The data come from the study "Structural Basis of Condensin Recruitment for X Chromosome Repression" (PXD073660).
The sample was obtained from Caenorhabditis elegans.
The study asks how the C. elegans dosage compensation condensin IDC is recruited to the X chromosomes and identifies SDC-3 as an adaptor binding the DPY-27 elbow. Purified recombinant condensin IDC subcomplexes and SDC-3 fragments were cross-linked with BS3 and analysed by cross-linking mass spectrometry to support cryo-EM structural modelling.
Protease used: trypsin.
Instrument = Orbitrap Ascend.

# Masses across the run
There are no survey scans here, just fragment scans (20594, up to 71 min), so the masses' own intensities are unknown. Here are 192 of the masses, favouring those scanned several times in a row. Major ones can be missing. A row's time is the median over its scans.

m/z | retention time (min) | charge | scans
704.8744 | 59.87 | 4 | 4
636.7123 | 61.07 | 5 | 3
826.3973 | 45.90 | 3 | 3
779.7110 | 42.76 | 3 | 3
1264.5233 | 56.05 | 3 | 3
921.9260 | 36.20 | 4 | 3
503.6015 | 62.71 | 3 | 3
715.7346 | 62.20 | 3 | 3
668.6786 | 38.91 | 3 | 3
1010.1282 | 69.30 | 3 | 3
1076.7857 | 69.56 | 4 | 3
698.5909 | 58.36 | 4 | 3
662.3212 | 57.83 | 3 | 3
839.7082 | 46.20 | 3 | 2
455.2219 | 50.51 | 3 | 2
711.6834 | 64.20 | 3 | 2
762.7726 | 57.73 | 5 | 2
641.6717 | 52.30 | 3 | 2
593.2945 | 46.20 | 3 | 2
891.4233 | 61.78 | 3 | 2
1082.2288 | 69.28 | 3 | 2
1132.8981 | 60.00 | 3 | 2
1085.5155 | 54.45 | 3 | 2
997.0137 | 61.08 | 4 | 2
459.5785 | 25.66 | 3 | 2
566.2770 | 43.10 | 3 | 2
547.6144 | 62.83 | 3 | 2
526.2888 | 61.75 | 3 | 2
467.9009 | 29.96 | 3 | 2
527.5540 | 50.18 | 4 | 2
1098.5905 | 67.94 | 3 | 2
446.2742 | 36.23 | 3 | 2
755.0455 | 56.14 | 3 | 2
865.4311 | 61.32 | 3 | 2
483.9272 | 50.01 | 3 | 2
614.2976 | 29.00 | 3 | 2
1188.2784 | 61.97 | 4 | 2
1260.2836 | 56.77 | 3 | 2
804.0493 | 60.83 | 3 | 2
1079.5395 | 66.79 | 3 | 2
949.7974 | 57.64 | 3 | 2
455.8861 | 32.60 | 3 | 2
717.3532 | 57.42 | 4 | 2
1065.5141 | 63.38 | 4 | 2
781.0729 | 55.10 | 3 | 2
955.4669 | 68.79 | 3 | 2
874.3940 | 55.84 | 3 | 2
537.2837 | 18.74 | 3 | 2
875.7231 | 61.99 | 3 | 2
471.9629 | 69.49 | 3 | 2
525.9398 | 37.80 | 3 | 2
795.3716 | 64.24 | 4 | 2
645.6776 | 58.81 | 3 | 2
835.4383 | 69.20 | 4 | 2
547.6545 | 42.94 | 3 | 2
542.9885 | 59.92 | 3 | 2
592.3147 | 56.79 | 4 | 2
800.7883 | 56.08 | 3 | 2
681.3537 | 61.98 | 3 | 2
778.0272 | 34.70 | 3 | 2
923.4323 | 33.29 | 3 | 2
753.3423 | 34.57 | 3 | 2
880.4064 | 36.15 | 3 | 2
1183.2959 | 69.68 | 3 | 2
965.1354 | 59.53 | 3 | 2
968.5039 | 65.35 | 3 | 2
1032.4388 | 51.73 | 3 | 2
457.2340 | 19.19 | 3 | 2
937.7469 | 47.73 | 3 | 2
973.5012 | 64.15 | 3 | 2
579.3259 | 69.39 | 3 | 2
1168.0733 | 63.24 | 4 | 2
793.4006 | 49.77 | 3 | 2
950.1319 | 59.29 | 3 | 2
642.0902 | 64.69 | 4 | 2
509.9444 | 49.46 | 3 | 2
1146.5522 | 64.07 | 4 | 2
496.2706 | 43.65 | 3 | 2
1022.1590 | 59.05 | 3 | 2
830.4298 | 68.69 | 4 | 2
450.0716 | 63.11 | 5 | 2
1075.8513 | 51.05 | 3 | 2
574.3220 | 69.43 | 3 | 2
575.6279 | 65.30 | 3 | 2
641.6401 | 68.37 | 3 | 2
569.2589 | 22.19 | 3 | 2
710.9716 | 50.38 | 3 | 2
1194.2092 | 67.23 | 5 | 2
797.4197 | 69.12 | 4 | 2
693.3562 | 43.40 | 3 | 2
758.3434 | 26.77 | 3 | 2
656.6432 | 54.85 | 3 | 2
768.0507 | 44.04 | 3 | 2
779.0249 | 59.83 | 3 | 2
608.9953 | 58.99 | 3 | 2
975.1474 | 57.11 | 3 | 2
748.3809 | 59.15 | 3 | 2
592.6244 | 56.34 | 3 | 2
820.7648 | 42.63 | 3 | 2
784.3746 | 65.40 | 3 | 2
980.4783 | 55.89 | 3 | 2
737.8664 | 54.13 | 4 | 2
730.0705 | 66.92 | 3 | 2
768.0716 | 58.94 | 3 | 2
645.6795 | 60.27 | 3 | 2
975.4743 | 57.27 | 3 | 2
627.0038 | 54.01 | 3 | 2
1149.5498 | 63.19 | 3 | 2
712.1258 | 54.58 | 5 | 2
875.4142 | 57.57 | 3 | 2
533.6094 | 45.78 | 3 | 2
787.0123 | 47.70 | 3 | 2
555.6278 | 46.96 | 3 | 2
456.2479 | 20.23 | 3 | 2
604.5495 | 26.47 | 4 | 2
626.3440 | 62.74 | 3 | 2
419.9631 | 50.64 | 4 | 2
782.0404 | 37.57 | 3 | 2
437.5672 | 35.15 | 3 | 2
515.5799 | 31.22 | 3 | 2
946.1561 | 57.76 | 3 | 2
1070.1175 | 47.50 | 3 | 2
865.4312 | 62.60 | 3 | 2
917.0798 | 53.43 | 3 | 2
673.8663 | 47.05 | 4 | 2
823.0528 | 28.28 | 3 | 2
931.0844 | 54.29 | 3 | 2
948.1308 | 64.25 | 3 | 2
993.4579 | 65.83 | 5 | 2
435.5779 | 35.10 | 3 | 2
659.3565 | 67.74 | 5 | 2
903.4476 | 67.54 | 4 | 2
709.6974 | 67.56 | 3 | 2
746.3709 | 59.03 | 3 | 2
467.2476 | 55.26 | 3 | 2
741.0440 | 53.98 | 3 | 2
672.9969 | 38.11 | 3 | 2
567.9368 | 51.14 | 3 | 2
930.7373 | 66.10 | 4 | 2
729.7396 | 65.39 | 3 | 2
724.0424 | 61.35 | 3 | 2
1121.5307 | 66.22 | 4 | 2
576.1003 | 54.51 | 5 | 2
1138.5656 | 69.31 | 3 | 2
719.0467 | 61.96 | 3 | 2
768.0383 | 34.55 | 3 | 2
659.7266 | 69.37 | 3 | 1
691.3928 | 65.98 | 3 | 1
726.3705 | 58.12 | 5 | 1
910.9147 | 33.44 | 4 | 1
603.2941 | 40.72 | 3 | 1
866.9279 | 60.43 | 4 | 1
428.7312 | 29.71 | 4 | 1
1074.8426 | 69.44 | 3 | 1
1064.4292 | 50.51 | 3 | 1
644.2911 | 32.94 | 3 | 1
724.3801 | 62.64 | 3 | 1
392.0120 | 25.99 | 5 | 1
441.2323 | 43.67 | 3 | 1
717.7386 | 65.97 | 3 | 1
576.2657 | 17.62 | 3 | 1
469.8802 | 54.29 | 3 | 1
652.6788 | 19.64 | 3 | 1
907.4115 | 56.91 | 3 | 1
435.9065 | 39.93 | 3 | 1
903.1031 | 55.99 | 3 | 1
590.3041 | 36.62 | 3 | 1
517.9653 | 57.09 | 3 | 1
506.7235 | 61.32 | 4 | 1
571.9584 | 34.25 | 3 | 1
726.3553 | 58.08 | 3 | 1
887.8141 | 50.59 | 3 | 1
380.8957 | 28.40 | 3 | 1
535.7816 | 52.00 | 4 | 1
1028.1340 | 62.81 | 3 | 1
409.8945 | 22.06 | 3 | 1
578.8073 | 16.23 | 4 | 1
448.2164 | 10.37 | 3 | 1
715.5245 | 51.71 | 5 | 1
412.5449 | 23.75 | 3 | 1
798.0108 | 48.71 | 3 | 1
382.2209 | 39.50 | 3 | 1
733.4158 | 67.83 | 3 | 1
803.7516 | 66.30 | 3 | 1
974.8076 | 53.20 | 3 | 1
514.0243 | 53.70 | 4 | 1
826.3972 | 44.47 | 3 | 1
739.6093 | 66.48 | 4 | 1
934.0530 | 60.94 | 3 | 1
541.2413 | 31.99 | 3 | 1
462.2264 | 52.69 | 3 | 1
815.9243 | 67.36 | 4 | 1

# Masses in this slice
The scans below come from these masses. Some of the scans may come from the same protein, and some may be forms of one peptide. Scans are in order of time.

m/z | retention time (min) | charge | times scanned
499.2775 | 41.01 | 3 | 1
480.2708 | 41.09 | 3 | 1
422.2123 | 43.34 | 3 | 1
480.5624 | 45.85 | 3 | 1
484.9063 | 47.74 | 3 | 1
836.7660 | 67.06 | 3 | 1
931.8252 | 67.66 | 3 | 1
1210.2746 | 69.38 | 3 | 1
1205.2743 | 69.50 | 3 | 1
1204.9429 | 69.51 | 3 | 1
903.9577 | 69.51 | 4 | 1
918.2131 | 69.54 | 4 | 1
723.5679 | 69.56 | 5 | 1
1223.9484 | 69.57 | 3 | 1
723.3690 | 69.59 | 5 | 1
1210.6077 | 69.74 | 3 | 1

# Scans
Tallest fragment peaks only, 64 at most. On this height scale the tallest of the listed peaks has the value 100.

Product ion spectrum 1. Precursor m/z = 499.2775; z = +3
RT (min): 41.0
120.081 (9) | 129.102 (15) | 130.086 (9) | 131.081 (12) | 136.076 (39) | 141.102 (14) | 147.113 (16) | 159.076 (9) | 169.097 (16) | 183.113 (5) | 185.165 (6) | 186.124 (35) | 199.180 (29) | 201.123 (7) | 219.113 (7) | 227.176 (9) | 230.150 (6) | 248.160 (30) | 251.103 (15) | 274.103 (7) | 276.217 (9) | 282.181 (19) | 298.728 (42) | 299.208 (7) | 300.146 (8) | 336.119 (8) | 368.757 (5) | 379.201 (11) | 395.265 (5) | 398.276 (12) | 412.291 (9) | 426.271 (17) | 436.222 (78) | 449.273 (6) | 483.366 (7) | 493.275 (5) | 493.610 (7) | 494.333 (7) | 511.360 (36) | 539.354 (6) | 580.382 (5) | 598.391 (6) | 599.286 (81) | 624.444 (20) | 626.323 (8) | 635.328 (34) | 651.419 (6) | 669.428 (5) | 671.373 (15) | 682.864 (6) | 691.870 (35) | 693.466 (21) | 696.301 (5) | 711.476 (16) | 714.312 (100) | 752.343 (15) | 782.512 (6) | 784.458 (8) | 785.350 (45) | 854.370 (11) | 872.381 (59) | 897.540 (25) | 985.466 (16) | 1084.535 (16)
Explained peaks:
y(6): 714.31
y(5): 599.29
y(4): 436.22
y(8): 872.38
y(7): 785.35
imm Y: 136.08
b(4): 511.36
y(12)++: 691.87
y(11)++: 635.33
y(2): 248.16
a(2): 199.18
b(8): 897.54
b(6)-H2O: 693.47
b(5): 624.44
y(9): 985.47
y(1): 147.11
y(10): 1084.54
b(6): 711.48
y(1)-H2O: 129.10
int SA-CO: 131.08
int LK[+57.0215]V: 398.28
y(3): 379.20
y(8)-H2O: 854.37
b(3): 412.29
b(2): 227.18
y(1)-NH3: 130.09
int SA: 159.08
y(11)-H2O++: 626.32
int DYG: 336.12
y(5)++: 300.15
int SAD: 274.10
a(4): 483.37
int LK[+57.0215]: 299.21
b(4)-NH3: 494.33
prec-H2O+++ iso1: 493.61
int LS: 201.12
b(8)++: 449.27
y(2)-H2O: 230.15
y(12)-H2O++: 682.86
b(7): 782.51
prec-H2O+++: 493.28
y(6)-H2O: 696.30
b(3)-NH3: 395.27
int LS-H2O: 183.11
Ranking:
1. ILK[+57.0215]VLSADYGMTK - 90%
From: Condensin complex subunit 1 (dpy-28, Q9U2M1)

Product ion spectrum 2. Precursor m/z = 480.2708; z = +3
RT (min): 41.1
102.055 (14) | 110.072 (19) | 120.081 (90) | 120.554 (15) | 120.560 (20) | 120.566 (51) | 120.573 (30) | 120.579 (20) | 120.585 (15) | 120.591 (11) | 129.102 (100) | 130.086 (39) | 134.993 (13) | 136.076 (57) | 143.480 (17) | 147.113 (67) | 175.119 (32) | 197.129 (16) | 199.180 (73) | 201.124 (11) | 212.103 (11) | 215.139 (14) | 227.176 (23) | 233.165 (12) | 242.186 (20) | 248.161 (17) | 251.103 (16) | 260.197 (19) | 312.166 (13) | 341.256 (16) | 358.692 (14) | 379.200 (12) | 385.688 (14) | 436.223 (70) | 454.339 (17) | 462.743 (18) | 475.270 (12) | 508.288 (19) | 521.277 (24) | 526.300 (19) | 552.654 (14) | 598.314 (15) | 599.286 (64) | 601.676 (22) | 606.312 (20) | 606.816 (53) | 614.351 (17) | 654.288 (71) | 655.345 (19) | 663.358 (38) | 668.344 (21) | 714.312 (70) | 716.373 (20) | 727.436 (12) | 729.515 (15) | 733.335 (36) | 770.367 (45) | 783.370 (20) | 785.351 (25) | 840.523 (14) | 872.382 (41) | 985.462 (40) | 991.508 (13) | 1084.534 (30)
Against scan 1, this peptide measures about 57.02 Da lighter. Shared peaks include that scan's y(3), y(4), y(5), y(6), y(7), y(8), y(9) and y(10). Moved by the same mass, divided by the ion's charge: scan 1's b(4) to 454.34, b(8) to 840.52, y(11)++ to 606.82, y(12)++ to 663.36.
Explained peaks:
y(1)-H2O: 129.10
a(2): 199.18
y(6): 714.31
y(4): 436.22
y(1): 147.11
y(5): 599.29
imm Y: 136.08
y(11)++: 606.82
y(8): 872.38
y(9): 985.46
y(1)-NH3: 130.09
y(12)++: 663.36
y(10): 1084.53
y(7): 785.35
b(2): 227.18
int LK: 242.19
y(2): 248.16
b(4): 454.34
int LKV: 341.26
b(8): 840.52
y(3): 379.20
int LS: 201.12
Ranking:
1. ILKVLSADYGMTK - 99%
From: Condensin complex subunit 1 (dpy-28, Q9U2M1)

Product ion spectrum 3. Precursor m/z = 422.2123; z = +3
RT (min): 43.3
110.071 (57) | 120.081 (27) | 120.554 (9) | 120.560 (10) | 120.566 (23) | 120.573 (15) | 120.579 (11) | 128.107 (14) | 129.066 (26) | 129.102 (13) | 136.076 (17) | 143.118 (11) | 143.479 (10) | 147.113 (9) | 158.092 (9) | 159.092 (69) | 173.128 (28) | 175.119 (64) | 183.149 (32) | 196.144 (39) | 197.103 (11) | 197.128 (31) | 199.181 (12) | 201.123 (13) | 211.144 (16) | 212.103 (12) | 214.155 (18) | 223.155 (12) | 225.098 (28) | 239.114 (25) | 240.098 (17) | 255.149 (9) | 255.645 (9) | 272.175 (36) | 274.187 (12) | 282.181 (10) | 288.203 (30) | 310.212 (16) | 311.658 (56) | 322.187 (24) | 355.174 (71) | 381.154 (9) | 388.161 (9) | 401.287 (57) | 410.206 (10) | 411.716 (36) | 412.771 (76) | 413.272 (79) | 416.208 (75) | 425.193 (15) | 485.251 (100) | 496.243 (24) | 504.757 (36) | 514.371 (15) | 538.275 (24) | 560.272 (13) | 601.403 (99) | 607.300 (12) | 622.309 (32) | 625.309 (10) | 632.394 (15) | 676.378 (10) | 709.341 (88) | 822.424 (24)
Explained peaks:
y(3): 485.25
y(5): 709.34
prec-H2O+++: 416.21
y(5)++: 355.17
imm W: 159.09
y(1): 175.12
imm H: 110.07
y(4)++: 311.66
y(7)++: 504.76
y(6)++: 411.72
y(4): 622.31
int SH: 225.10
int IS-CO: 173.13
imm F: 120.08
b(2)-H2O: 239.11
y(2): 322.19
y(6): 822.42
b(4)-H2O: 538.28
y(7)-NH3++: 496.24
b(2)-NH3: 240.10
imm Y: 136.08
b(3)-H2O: 425.19
int IS: 201.12
y(8)-NH3++: 560.27
int SH-CO: 197.10
b(5)-H2O: 625.31
y(1)-NH3: 158.09
int SHY: 388.16
Ranking:
1. QQWISHYFR - 99%
From: Condensin complex subunit 1 (dpy-28, Q9U2M1)

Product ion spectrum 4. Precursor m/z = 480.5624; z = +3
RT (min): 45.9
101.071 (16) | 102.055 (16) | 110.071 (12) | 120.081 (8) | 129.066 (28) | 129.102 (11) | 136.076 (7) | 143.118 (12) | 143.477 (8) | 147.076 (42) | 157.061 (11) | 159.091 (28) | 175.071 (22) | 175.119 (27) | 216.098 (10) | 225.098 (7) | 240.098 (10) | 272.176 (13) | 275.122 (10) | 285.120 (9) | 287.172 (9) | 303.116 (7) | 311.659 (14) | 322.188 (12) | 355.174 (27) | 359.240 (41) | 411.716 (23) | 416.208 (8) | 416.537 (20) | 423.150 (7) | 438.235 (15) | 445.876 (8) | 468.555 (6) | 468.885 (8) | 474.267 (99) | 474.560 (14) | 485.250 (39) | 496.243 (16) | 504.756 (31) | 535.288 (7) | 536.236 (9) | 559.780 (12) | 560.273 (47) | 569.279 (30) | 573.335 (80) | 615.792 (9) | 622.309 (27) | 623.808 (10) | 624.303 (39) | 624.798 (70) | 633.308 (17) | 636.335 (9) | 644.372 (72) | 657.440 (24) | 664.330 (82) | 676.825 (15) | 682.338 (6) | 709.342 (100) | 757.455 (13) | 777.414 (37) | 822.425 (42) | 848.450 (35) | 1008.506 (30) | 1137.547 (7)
Relative to scan 3, the neutral mass is about 175.05 Da heavier. Shared peaks include that scan's y(3), y(4), y(4)++, y(5), y(5)++, y(6), y(6)++ and y(7)++.
Explained peaks:
y(5): 709.34
y(9)-NH3++: 624.80
y(8)-H2O++: 560.27
a(2): 147.08
y(6): 822.43
y(9)-H2O++: 624.30
y(3): 485.25
y(7)++: 504.76
y(8)++: 569.28
y(7): 1008.51
imm W: 159.09
y(1): 175.12
y(5)++: 355.17
y(4): 622.31
y(6)++: 411.72
b(2): 175.07
y(9)++: 633.31
imm Q: 101.07
y(7)-NH3++: 496.24
y(10)++: 676.83
y(4)++: 311.66
prec-H2O+++: 474.56
y(2): 322.19
imm H: 110.07
b(2)-H2O: 157.06
int SQ: 216.10
b(3)-H2O: 285.12
imm F: 120.08
y(8): 1137.55
int SH: 225.10
imm Y: 136.08
Ranking:
1. SSQQ[+0.9840]WISHYFR - 99%
From: Condensin complex subunit 1 (dpy-28, Q9U2M1)

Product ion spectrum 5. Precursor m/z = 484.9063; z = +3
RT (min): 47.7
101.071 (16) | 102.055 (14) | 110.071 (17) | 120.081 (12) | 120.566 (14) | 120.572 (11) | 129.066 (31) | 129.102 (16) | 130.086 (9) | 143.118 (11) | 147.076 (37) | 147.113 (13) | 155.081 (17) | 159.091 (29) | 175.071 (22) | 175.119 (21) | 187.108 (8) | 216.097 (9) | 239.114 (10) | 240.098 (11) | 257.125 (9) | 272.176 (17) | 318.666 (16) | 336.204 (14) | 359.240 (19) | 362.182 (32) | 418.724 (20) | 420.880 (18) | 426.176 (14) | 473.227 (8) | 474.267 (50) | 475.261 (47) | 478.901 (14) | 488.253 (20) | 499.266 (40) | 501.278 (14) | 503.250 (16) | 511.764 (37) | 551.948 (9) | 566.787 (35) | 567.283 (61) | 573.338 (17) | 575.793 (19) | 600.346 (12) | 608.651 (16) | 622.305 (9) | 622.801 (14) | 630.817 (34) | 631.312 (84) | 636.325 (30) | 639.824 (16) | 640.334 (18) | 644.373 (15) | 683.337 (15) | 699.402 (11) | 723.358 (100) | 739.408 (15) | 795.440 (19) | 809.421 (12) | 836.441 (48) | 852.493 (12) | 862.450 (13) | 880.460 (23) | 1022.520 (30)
Explained peaks:
y(5): 723.36
y(9)-NH3++: 631.31
y(8)-NH3++: 567.28
y(6): 836.44
y(3): 499.27
a(2): 147.08
y(7)++: 511.76
y(8)-H2O++: 566.79
y(9)-H2O++: 630.82
y(5)++: 362.18
y(7): 1022.52
y(4): 636.33
imm W: 159.09
b(2): 175.07
y(6)++: 418.72
y(8)++: 575.79
imm H: 110.07
y(7)-NH3++: 503.25
y(4)++: 318.67
imm Q: 101.07
y(9)++: 639.82
y(10)++: 683.34
y(2): 336.20
prec-H2O+++: 478.90
imm F: 120.08
int QQ: 257.13
int SQ: 216.10
Ranking:
1. SSQQWISHYFR[+14.0157] - 50%
From: Condensin complex subunit 1 (dpy-28, Q9U2M1), if the peptide is right

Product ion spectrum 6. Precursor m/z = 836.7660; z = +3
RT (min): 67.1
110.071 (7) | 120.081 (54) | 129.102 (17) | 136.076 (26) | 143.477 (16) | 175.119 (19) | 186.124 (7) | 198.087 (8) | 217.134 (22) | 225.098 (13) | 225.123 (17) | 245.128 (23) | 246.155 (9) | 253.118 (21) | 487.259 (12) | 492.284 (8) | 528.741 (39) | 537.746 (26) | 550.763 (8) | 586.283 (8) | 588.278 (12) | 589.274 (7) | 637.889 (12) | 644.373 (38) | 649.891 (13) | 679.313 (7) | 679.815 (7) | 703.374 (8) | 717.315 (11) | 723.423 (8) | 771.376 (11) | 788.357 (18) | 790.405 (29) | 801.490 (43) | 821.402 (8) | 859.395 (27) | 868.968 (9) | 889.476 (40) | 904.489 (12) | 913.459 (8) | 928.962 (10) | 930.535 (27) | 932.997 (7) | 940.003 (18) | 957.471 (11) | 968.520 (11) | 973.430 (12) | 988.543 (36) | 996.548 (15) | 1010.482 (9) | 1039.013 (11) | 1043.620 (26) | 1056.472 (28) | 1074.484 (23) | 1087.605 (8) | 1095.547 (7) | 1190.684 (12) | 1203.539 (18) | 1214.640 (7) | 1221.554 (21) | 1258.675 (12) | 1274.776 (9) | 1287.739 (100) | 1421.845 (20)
Explained peaks:
y(11): 1287.74
imm F: 120.08
y(7): 801.49
b(10)-H2O++: 528.74
y(11)++: 644.37
b(10)-H2O: 1056.47
b(8): 859.40
y(8): 930.54
imm Y: 136.08
y(9): 1043.62
b(10)++: 537.75
b(10): 1074.48
int FP: 245.13
int FP-CO: 217.13
b(11): 1221.55
b(7): 788.36
b(11)-H2O: 1203.54
y(1)-H2O: 129.10
b(2): 225.10
b(9): 973.43
b(5): 588.28
y(10): 1190.68
int PFIE: 487.26
b(6): 717.32
y(4): 492.28
imm H: 110.07
Ranking:
1. SHSYLEAANTFPFIEPLVTLMK - 99%
From: Condensin complex subunit 1 (dpy-28, Q9U2M1)

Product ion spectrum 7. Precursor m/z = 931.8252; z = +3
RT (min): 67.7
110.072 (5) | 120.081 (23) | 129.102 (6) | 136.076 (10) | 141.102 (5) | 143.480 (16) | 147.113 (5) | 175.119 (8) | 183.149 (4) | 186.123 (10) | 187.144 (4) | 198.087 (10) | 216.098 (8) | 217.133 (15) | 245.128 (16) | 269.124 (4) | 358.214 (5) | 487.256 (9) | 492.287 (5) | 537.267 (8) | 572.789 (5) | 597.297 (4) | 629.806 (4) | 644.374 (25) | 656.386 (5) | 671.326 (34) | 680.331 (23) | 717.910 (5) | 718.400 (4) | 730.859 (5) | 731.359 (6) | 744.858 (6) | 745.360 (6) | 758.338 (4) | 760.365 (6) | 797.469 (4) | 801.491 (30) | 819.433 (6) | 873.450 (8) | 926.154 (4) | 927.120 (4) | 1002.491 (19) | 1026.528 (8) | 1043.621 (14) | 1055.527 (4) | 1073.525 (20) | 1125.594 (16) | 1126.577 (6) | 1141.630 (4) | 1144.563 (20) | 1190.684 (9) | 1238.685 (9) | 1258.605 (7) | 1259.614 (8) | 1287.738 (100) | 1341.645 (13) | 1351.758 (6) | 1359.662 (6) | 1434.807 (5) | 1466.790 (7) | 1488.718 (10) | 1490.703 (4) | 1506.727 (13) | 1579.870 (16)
Relative to scan 6, the neutral mass is about 285.18 Da heavier. The peaks in common include scan 6's y(4), y(7), y(9), y(10), y(11) and y(11)++. Shifted by that mass: scan 6's b(5) to 873.45 (b(8) here), b(6) to 1002.49 (b(9) here), b(7) to 1073.53 (b(10) here), b(8) to 1144.56 (b(11) here), b(9) to 1258.61 (b(12) here).
Explained peaks:
y(11): 1287.74
b(13)-H2O++: 671.33
y(7): 801.49
y(11)++: 644.37
imm F: 120.08
b(13)++: 680.33
b(11): 1144.56
b(10): 1073.53
b(9): 1002.49
int FP: 245.13
int FP-CO: 217.13
y(9): 1043.62
b(13)-H2O: 1341.65
b(14): 1506.73
imm Y: 136.08
b(14)-H2O: 1488.72
int NT-H2O: 198.09
int PFIE: 487.26
y(10): 1190.68
int NT: 216.10
b(10)++: 537.27
b(8): 873.45
b(12) iso1: 1259.61
b(12): 1258.61
y(1)-H2O: 129.10
b(7): 760.37
b(14)-NH3++: 745.36
b(14)-H2O++: 744.86
b(13): 1359.66
y(12)++: 717.91
imm H: 110.07
y(1): 147.11
int PFI: 358.21
y(4): 492.29
b(11)++: 572.79
y(12): 1434.81
b(12)++: 629.81
prec-NH3+++: 926.15
b(10)-H2O: 1055.53
b(6): 597.30
Ranking:
1. TALSHSYLEAANTFPFIEPLVTLMK - 99%
From: Condensin complex subunit 1 (dpy-28, Q9U2M1)

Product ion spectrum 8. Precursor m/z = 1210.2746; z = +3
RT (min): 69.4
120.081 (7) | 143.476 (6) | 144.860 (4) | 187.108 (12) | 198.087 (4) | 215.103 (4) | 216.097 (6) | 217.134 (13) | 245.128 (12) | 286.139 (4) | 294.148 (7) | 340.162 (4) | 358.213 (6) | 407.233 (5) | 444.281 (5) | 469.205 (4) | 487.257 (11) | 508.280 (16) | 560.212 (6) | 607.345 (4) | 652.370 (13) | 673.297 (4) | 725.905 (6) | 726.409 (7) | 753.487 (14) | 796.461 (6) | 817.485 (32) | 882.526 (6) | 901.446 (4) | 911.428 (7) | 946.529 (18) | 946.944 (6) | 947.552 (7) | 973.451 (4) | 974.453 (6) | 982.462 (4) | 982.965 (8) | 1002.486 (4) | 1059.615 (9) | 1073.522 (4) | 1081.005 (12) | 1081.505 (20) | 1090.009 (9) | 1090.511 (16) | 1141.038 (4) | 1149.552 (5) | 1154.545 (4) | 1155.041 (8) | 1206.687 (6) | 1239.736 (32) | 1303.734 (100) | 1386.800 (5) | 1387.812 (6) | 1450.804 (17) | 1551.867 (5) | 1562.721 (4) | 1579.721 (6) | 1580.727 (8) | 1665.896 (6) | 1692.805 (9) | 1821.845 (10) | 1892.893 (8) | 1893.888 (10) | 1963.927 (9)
Explained peaks:
y(11): 1303.73
y(7): 817.49
y(11)-CH4SO: 1239.74
b(20)-NH3++: 1081.51
y(8): 946.53
y(12): 1450.80
y(4): 508.28
b(20)++ iso1: 1090.51
y(7)-CH4SO: 753.49
y(11)++: 652.37
int FP-CO: 217.13
int FP: 245.13
b(20)-H2O++: 1081.01
a(2): 187.11
int PFIE: 487.26
b(17) iso1: 1893.89
b(16): 1821.85
b(15): 1692.81
b(20)++: 1090.01
y(9): 1059.62
b(18): 1963.93
b(21)-NH3++: 1155.04
b(17): 1892.89
b(18)++ iso1: 982.97
b(14) iso1: 1580.73
imm F: 120.08
b(16)++: 911.43
y(12)++ iso1: 726.41
y(2): 294.15
b(5): 560.21
b(17)++: 946.94
y(8)-CH4SO: 882.53
y(12)-CH4SO iso1: 1387.81
int NT: 216.10
y(14): 1665.90
y(12)++: 725.91
b(14): 1579.72
int PFI: 358.21
y(10): 1206.69
y(3): 407.23
y(4)-CH4SO: 444.28
y(12)-CH4SO: 1386.80
b(18)++: 982.46
b(6): 673.30
y(5): 607.35
b(3): 286.14
int NT-H2O: 198.09
b(2): 215.10
b(18)-H2O++: 973.45
b(21)-H2O++: 1154.55
Ranking:
1. DVANC[+57.0215]LFTALSHSYLEAANTFPFIEPLVTLM[+15.9949]K - 99%
From: Condensin complex subunit 1 (dpy-28, Q9U2M1)

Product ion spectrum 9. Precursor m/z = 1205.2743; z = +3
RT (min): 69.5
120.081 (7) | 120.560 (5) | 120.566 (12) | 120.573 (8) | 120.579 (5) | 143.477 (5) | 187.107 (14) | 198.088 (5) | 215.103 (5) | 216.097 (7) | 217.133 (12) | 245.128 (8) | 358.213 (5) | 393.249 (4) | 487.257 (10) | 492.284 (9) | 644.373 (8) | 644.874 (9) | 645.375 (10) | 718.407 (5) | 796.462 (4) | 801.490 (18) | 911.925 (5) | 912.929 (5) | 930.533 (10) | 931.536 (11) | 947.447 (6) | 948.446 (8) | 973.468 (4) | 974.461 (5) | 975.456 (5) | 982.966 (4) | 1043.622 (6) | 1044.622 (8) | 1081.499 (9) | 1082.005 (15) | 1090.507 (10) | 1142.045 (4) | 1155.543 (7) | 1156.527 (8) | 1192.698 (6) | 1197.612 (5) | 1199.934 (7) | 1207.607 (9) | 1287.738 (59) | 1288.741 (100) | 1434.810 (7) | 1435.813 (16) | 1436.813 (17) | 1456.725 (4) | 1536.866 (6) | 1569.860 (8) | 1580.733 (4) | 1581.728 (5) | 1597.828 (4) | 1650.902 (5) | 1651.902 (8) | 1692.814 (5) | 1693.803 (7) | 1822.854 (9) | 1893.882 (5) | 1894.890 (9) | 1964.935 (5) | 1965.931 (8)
Relative to scan 7, the neutral mass is about 820.35 Da heavier. The peaks in common include that scan's y(4), y(7), y(9), y(11), y(11)++ and y(12). Moved by the same mass, divided by the ion's charge: scan 7's b(7) to 1580.73 (b(14) here), b(8) to 1693.80 (b(15) here), b(9) to 1822.85 (b(16) here), b(10) to 1893.88 (b(17) here), b(10)++ to 947.45 (b(17)++ here).
Explained peaks:
y(11): 1287.74
y(7): 801.49
b(20)-NH3++: 1082.01
a(2): 187.11
y(8) iso1: 931.54
b(20)++: 1090.51
y(8): 930.53
y(11)++ iso2: 645.38
int PFIE: 487.26
y(11)++ iso1: 644.87
b(17) iso1: 1894.89
y(4): 492.28
b(20)-H2O++: 1081.50
b(16): 1822.85
y(11)++: 644.37
b(18) iso1: 1965.93
y(12): 1434.81
b(15): 1693.80
b(21)-NH3++: 1155.54
imm F: 120.08
y(9): 1043.62
b(17)++: 947.45
b(17): 1893.88
b(18): 1964.94
b(18)-NH3++: 974.46
b(2): 215.10
b(14) iso1: 1581.73
b(16)++: 911.93
int PFI: 358.21
b(18)++: 982.97
b(14): 1580.73
Ranking:
1. DVAN[+0.9840]C[+57.0215]LFTALSHSYLEAANTFPFIEPLVTLMK - 65%
From: Condensin complex subunit 1 (dpy-28, Q9U2M1), if the peptide is right

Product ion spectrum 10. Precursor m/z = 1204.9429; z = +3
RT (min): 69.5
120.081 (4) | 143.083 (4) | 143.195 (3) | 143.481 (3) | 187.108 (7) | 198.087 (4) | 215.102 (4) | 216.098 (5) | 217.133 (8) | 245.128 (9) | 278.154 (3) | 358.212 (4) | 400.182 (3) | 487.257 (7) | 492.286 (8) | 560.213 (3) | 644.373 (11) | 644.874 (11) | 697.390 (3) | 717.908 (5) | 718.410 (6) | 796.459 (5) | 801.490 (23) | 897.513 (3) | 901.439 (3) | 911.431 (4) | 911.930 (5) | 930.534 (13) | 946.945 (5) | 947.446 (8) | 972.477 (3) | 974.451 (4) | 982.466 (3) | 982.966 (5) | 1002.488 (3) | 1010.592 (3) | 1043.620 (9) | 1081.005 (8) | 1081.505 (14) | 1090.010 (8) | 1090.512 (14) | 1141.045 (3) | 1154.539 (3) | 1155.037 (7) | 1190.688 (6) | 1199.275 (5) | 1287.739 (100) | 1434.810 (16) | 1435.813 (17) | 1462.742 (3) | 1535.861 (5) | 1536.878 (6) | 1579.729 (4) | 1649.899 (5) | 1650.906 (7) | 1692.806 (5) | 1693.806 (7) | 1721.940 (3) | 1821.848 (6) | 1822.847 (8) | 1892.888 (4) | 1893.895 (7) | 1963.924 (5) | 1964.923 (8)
Compared with scan 8, this peptide measures about 16.00 Da lighter. The peaks in common include scan 8's b(15), b(16), b(16)++, b(17), b(17)++, b(18), b(18)++ and b(20)++. Moved by the same mass: that scan's y(2) to 278.15, y(4) to 492.29, y(7) to 801.49, y(8) to 930.53, y(9) to 1043.62.
Explained peaks:
y(11): 1287.74
y(7): 801.49
y(12) iso1: 1435.81
y(12): 1434.81
b(20)-NH3++: 1081.51
b(20)++ iso1: 1090.51
y(8): 930.53
y(11)++ iso1: 644.87
y(11)++: 644.37
int FP: 245.13
y(9): 1043.62
y(4): 492.29
b(17)++ iso1: 947.45
b(20)-H2O++: 1081.01
b(20)++: 1090.01
b(16) iso1: 1822.85
int FP-CO: 217.13
b(18) iso1: 1964.92
int PFIE: 487.26
a(2): 187.11
b(15) iso1: 1693.81
b(21)-NH3++: 1155.04
b(17) iso1: 1893.90
y(14) iso1: 1650.91
y(10): 1190.69
b(16): 1821.85
y(12)++ iso1: 718.41
y(13) iso1: 1536.88
b(16)++ iso1: 911.93
y(12)++: 717.91
b(18)++ iso1: 982.97
y(13): 1535.86
b(15): 1692.81
b(17)++: 946.95
prec-NH3+++: 1199.28
y(14): 1649.90
b(18): 1963.92
int NT: 216.10
imm F: 120.08
b(14): 1579.73
b(17): 1892.89
b(16)++: 911.43
b(2): 215.10
int NT-H2O: 198.09
int AA: 143.08
int PFI: 358.21
b(18)++: 982.47
b(21)-H2O++: 1154.54
y(2): 278.15
b(5): 560.21
b(4): 400.18
int PFIEPL: 697.39
Ranking:
1. DVANC[+57.0215]LFTALSHSYLEAANTFPFIEPLVTLMK - 99%
From: Condensin complex subunit 1 (dpy-28, Q9U2M1)

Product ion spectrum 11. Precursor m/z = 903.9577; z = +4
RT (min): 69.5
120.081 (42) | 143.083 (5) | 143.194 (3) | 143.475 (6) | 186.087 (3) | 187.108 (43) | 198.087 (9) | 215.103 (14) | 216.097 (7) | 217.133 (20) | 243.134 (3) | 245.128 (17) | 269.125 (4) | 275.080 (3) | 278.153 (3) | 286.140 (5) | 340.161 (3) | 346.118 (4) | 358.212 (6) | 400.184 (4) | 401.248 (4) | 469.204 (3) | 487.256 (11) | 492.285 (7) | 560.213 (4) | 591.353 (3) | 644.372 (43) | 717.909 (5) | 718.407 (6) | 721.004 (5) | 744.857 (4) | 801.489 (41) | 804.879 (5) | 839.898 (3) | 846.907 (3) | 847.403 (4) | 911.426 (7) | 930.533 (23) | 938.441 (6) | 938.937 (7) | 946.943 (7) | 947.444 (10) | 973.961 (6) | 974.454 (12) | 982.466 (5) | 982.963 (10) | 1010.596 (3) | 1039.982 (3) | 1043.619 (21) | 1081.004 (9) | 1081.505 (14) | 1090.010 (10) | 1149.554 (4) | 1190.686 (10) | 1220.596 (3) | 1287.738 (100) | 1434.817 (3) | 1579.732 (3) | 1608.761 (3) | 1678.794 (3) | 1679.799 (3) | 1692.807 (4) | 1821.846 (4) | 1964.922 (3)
The same neutral mass as scan 10, in a different charge state and at about the same time. Shared peaks include that scan's y(7), y(8), y(9), y(10), y(11), y(11)++, y(12) and y(12)++.
Explained peaks:
y(11): 1287.74
a(2): 187.11
y(11)++: 644.37
imm F: 120.08
y(7): 801.49
y(8): 930.53
y(9): 1043.62
int FP-CO: 217.13
int FP: 245.13
b(2): 215.10
b(20)-NH3++: 1081.51
int PFIE: 487.26
y(10): 1190.69
b(18)++ iso1: 982.96
b(20)++: 1090.01
b(17)++ iso1: 947.44
b(20)-H2O++: 1081.00
int NT-H2O: 198.09
y(4): 492.29
b(17)-NH3++ iso1: 938.94
int NT: 216.10
b(16)++: 911.43
b(17)++: 946.94
int PFI: 358.21
b(17)-NH3++: 938.44
y(12)++ iso1: 718.41
b(3): 286.14
y(12)++: 717.91
b(18)++: 982.47
int AA: 143.08
b(5): 560.21
b(15): 1692.81
b(16): 1821.85
y(7)++: 401.25
b(4): 400.18
int ANC[+57.0215]: 346.12
b(15)++ iso1: 847.40
y(12): 1434.82
int LE: 243.13
int AN: 186.09
b(14): 1579.73
y(2): 278.15
y(5): 591.35
int NC[+57.0215]: 275.08
b(15)++: 846.91
Ranking:
1. DVANC[+57.0215]LFTALSHSYLEAANTFPFIEPLVTLMK - 99%
From: Condensin complex subunit 1 (dpy-28, Q9U2M1)

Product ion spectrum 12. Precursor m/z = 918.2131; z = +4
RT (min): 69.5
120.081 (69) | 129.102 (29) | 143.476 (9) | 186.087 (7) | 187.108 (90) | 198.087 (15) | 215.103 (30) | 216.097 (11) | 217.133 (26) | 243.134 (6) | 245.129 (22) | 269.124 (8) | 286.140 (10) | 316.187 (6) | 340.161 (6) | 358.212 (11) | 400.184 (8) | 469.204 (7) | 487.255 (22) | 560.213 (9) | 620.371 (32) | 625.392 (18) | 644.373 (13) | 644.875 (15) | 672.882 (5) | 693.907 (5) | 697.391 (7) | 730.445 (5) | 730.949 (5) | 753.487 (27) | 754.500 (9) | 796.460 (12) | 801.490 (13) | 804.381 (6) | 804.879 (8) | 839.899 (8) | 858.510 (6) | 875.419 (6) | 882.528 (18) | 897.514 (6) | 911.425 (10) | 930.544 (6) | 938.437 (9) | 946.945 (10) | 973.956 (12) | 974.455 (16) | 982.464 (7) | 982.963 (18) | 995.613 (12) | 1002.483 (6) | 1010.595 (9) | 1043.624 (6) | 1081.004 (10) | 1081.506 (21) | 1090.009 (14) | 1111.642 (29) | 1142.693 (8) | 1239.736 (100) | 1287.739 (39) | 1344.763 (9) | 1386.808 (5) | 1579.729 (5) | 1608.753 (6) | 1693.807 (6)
Explained peaks: none
Ranking: no peptide assigned

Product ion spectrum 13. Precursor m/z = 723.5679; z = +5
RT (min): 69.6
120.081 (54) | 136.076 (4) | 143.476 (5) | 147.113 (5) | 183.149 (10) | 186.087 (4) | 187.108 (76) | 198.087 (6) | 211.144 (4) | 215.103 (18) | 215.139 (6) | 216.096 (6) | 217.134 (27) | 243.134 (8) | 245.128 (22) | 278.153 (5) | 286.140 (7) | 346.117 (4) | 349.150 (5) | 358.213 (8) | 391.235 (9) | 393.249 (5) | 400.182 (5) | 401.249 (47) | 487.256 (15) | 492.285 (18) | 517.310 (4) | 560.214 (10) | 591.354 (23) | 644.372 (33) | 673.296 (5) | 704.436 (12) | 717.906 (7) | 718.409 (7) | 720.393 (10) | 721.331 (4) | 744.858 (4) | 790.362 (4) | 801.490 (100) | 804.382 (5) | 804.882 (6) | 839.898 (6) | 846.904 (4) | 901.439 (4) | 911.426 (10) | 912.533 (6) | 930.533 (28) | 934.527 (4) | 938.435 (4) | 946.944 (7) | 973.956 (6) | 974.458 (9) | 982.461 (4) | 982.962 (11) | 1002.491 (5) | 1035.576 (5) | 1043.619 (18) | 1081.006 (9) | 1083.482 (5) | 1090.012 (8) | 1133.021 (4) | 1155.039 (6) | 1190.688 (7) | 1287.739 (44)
Explained peaks:
y(7): 801.49
a(2): 187.11
imm F: 120.08
y(7)++: 401.25
y(11): 1287.74
y(11)++: 644.37
y(8): 930.53
int FP-CO: 217.13
y(5): 591.35
int FP: 245.13
y(9): 1043.62
y(4): 492.29
b(2): 215.10
int PFIE: 487.26
y(6): 704.44
b(18)++ iso1: 982.96
b(5): 560.21
int PL-CO: 183.15
b(16)++: 911.43
y(3): 391.24
b(18)-NH3++ iso1: 974.46
b(20)-H2O++: 1081.01
int PFI: 358.21
int LE: 243.13
b(20)++: 1090.01
y(12)++ iso1: 718.41
y(10): 1190.69
b(17)++: 946.94
y(12)++: 717.91
b(3): 286.14
b(18)-NH3++: 973.96
int NT-H2O: 198.09
b(21)-NH3++: 1155.04
int NT: 216.10
int TL: 215.14
b(4): 400.18
b(6): 673.30
y(2): 278.15
y(1): 147.11
int PL: 211.14
b(15)++: 846.90
b(18)++: 982.46
b(17)-NH3++: 938.44
int ANC[+57.0215]: 346.12
b(14)++: 790.36
imm Y: 136.08
int AN: 186.09
Ranking:
1. DVANC[+57.0215]LFTALSHSYLEAANTFPFIEPLVTLMK via the M+1 peak - 98%
From: Condensin complex subunit 1 (dpy-28, Q9U2M1)

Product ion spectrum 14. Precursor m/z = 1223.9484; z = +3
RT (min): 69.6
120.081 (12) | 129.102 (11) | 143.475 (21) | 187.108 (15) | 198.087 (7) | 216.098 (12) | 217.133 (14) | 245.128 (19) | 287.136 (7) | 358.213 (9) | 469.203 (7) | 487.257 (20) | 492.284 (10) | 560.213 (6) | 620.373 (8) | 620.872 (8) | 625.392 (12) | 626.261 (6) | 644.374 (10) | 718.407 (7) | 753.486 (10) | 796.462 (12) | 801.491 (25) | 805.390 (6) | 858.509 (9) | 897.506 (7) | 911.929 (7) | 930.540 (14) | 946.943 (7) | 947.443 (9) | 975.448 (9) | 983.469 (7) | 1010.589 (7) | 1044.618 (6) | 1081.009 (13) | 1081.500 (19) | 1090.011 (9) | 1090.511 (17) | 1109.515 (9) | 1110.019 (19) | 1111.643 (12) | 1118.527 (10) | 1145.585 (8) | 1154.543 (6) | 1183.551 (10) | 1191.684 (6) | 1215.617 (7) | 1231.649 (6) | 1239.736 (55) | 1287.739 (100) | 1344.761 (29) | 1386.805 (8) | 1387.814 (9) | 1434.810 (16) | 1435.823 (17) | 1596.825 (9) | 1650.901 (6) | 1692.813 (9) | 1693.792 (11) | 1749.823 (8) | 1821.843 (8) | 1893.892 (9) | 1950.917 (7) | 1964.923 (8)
Explained peaks: none
Ranking: no reliable match

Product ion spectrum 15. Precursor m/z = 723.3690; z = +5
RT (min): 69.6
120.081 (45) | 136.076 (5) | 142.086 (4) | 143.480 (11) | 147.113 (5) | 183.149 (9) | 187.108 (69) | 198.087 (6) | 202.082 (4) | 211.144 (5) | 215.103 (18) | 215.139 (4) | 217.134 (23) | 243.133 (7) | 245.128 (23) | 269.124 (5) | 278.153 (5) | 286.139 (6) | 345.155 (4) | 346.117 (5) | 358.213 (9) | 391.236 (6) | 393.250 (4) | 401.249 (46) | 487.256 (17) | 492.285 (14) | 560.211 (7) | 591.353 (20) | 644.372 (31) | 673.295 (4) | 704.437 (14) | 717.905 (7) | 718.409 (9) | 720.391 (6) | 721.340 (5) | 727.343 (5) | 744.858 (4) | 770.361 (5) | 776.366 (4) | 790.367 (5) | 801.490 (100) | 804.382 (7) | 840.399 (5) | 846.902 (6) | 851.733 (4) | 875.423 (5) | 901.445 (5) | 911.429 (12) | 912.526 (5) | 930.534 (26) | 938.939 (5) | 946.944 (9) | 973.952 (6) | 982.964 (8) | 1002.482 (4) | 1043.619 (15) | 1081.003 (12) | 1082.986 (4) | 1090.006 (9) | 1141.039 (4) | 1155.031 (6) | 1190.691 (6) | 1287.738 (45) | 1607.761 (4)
The same neutral mass as scan 10, at another charge and at about the same time. Recurring here: scan 10's y(4), y(7), y(8), y(9), y(10), y(11), y(11)++ and y(12)++.
Explained peaks:
y(7): 801.49
a(2): 187.11
y(7)++: 401.25
imm F: 120.08
y(11): 1287.74
y(11)++: 644.37
y(8): 930.53
int FP: 245.13
int FP-CO: 217.13
y(5): 591.35
b(2): 215.10
int PFIE: 487.26
y(9): 1043.62
y(4): 492.29
y(6): 704.44
b(20)-H2O++: 1081.00
b(16)++: 911.43
b(17)++: 946.94
y(12)++ iso1: 718.41
int PL-CO: 183.15
int PFI: 358.21
b(20)++: 1090.01
b(5): 560.21
int LE: 243.13
y(12)++: 717.91
b(15)++: 846.90
b(21)-NH3++: 1155.03
y(10): 1190.69
b(18)-NH3++: 973.95
y(3): 391.24
b(3): 286.14
imm Y: 136.08
b(14)++: 790.37
y(8)-H2O: 912.53
y(2): 278.15
y(1): 147.11
int ANC[+57.0215]: 346.12
int PL: 211.14
b(6): 673.30
int TL: 215.14
Ranking:
1. DVANC[+57.0215]LFTALSHSYLEAANTFPFIEPLVTLMK - 99%
From: Condensin complex subunit 1 (dpy-28, Q9U2M1)

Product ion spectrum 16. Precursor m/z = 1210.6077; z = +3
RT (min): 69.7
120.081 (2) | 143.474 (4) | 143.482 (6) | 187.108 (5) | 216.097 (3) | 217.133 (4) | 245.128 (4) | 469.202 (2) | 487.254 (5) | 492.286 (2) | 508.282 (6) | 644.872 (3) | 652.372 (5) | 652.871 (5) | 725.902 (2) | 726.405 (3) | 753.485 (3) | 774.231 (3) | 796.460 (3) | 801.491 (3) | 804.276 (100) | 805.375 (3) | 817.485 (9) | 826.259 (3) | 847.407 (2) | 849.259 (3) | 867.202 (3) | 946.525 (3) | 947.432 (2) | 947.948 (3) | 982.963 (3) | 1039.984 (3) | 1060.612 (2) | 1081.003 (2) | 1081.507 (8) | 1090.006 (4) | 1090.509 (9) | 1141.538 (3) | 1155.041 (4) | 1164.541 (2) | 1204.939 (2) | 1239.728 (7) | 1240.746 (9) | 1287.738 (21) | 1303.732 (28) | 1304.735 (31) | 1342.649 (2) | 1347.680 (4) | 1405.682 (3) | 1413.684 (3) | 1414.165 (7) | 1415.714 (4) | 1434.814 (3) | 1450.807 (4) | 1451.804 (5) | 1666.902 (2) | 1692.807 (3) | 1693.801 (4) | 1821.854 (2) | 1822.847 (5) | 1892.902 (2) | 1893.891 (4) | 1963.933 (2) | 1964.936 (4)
Against scan 8, the neutral mass is about 1.00 Da heavier. Shared peaks include scan 8's y(4), y(7), y(8), y(11), y(11)++, y(12) and y(12)++. Moved by the same mass, divided by the ion's charge: scan 8's b(15) to 1693.80, b(16) to 1822.85, b(17) to 1893.89, b(17)++ to 947.43, b(18) to 1964.94.
Explained peaks:
y(11) iso1: 1304.74
y(11): 1303.73
y(7): 817.49
b(20)++: 1090.51
b(20)-H2O++: 1081.51
y(4): 508.28
b(16): 1822.85
y(12) iso1: 1451.80
a(2): 187.11
int PFIE: 487.25
y(11)++: 652.37
y(11)++ iso1: 652.87
b(15): 1693.80
y(12): 1450.81
b(21)-H2O++: 1155.04
b(18): 1964.94
b(17): 1893.89
y(8): 946.53
y(12)++ iso1: 726.41
b(19)++: 1039.98
b(18)++: 982.96
prec-NH3+++: 1204.94
b(24)++: 1342.65
y(12)++: 725.90
imm F: 120.08
b(17)++: 947.43
b(15)++: 847.41
Ranking:
1. DVAN[+0.9840]C[+57.0215]LFTALSHSYLEAANTFPFIEPLVTLM[+15.9949]K - 60%
2. DVANC[+57.0215]LFTALSHSYLEAAN[+0.9840]TFPFIEPLVTLM[+15.9949]K - 5%
From: Condensin complex subunit 1 (dpy-28, Q9U2M1), if the peptide is right

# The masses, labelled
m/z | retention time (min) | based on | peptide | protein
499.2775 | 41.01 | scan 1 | ILK[+57.0215]VLSADYGMTK | dpy-28
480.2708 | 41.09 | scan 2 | ILKVLSADYGMTK | dpy-28
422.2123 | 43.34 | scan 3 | QQWISHYFR | dpy-28
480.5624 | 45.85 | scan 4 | SSQQ[+0.9840]WISHYFR | dpy-28
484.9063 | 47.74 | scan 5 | SSQQWISHYFR[+14.0157] (only a guess) | dpy-28, if the peptide is right
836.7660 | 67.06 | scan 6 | SHSYLEAANTFPFIEPLVTLMK | dpy-28
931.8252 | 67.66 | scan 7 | TALSHSYLEAANTFPFIEPLVTLMK | dpy-28
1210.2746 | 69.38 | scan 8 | DVANC[+57.0215]LFTALSHSYLEAANTFPFIEPLVTLM[+15.9949]K | dpy-28
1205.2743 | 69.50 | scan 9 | DVAN[+0.9840]C[+57.0215]LFTALSHSYLEAANTFPFIEPLVTLMK (uncertain) | dpy-28, if the peptide is right
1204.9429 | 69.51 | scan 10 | DVANC[+57.0215]LFTALSHSYLEAANTFPFIEPLVTLMK | dpy-28
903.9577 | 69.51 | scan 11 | DVANC[+57.0215]LFTALSHSYLEAANTFPFIEPLVTLMK | dpy-28
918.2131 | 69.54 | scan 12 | unknown | -
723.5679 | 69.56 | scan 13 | DVANC[+57.0215]LFTALSHSYLEAANTFPFIEPLVTLMK via the M+1 peak | dpy-28
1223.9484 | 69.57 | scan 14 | unknown | -
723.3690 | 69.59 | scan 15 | DVANC[+57.0215]LFTALSHSYLEAANTFPFIEPLVTLMK | dpy-28
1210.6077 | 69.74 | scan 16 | DVAN[+0.9840]C[+57.0215]LFTALSHSYLEAANTFPFIEPLVTLM[+15.9949]K (uncertain) | dpy-28, if the peptide is right

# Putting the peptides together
- Scans 1, 2, 3, 4, 6, 7, 8, 10, 11, 13 and 15: 6 peptides of Condensin complex subunit 1 (dpy-28, Q9U2M1). These scans cover residues 265-320 of its 1499 residues. Scans 5, 9 and 16 may belong here too.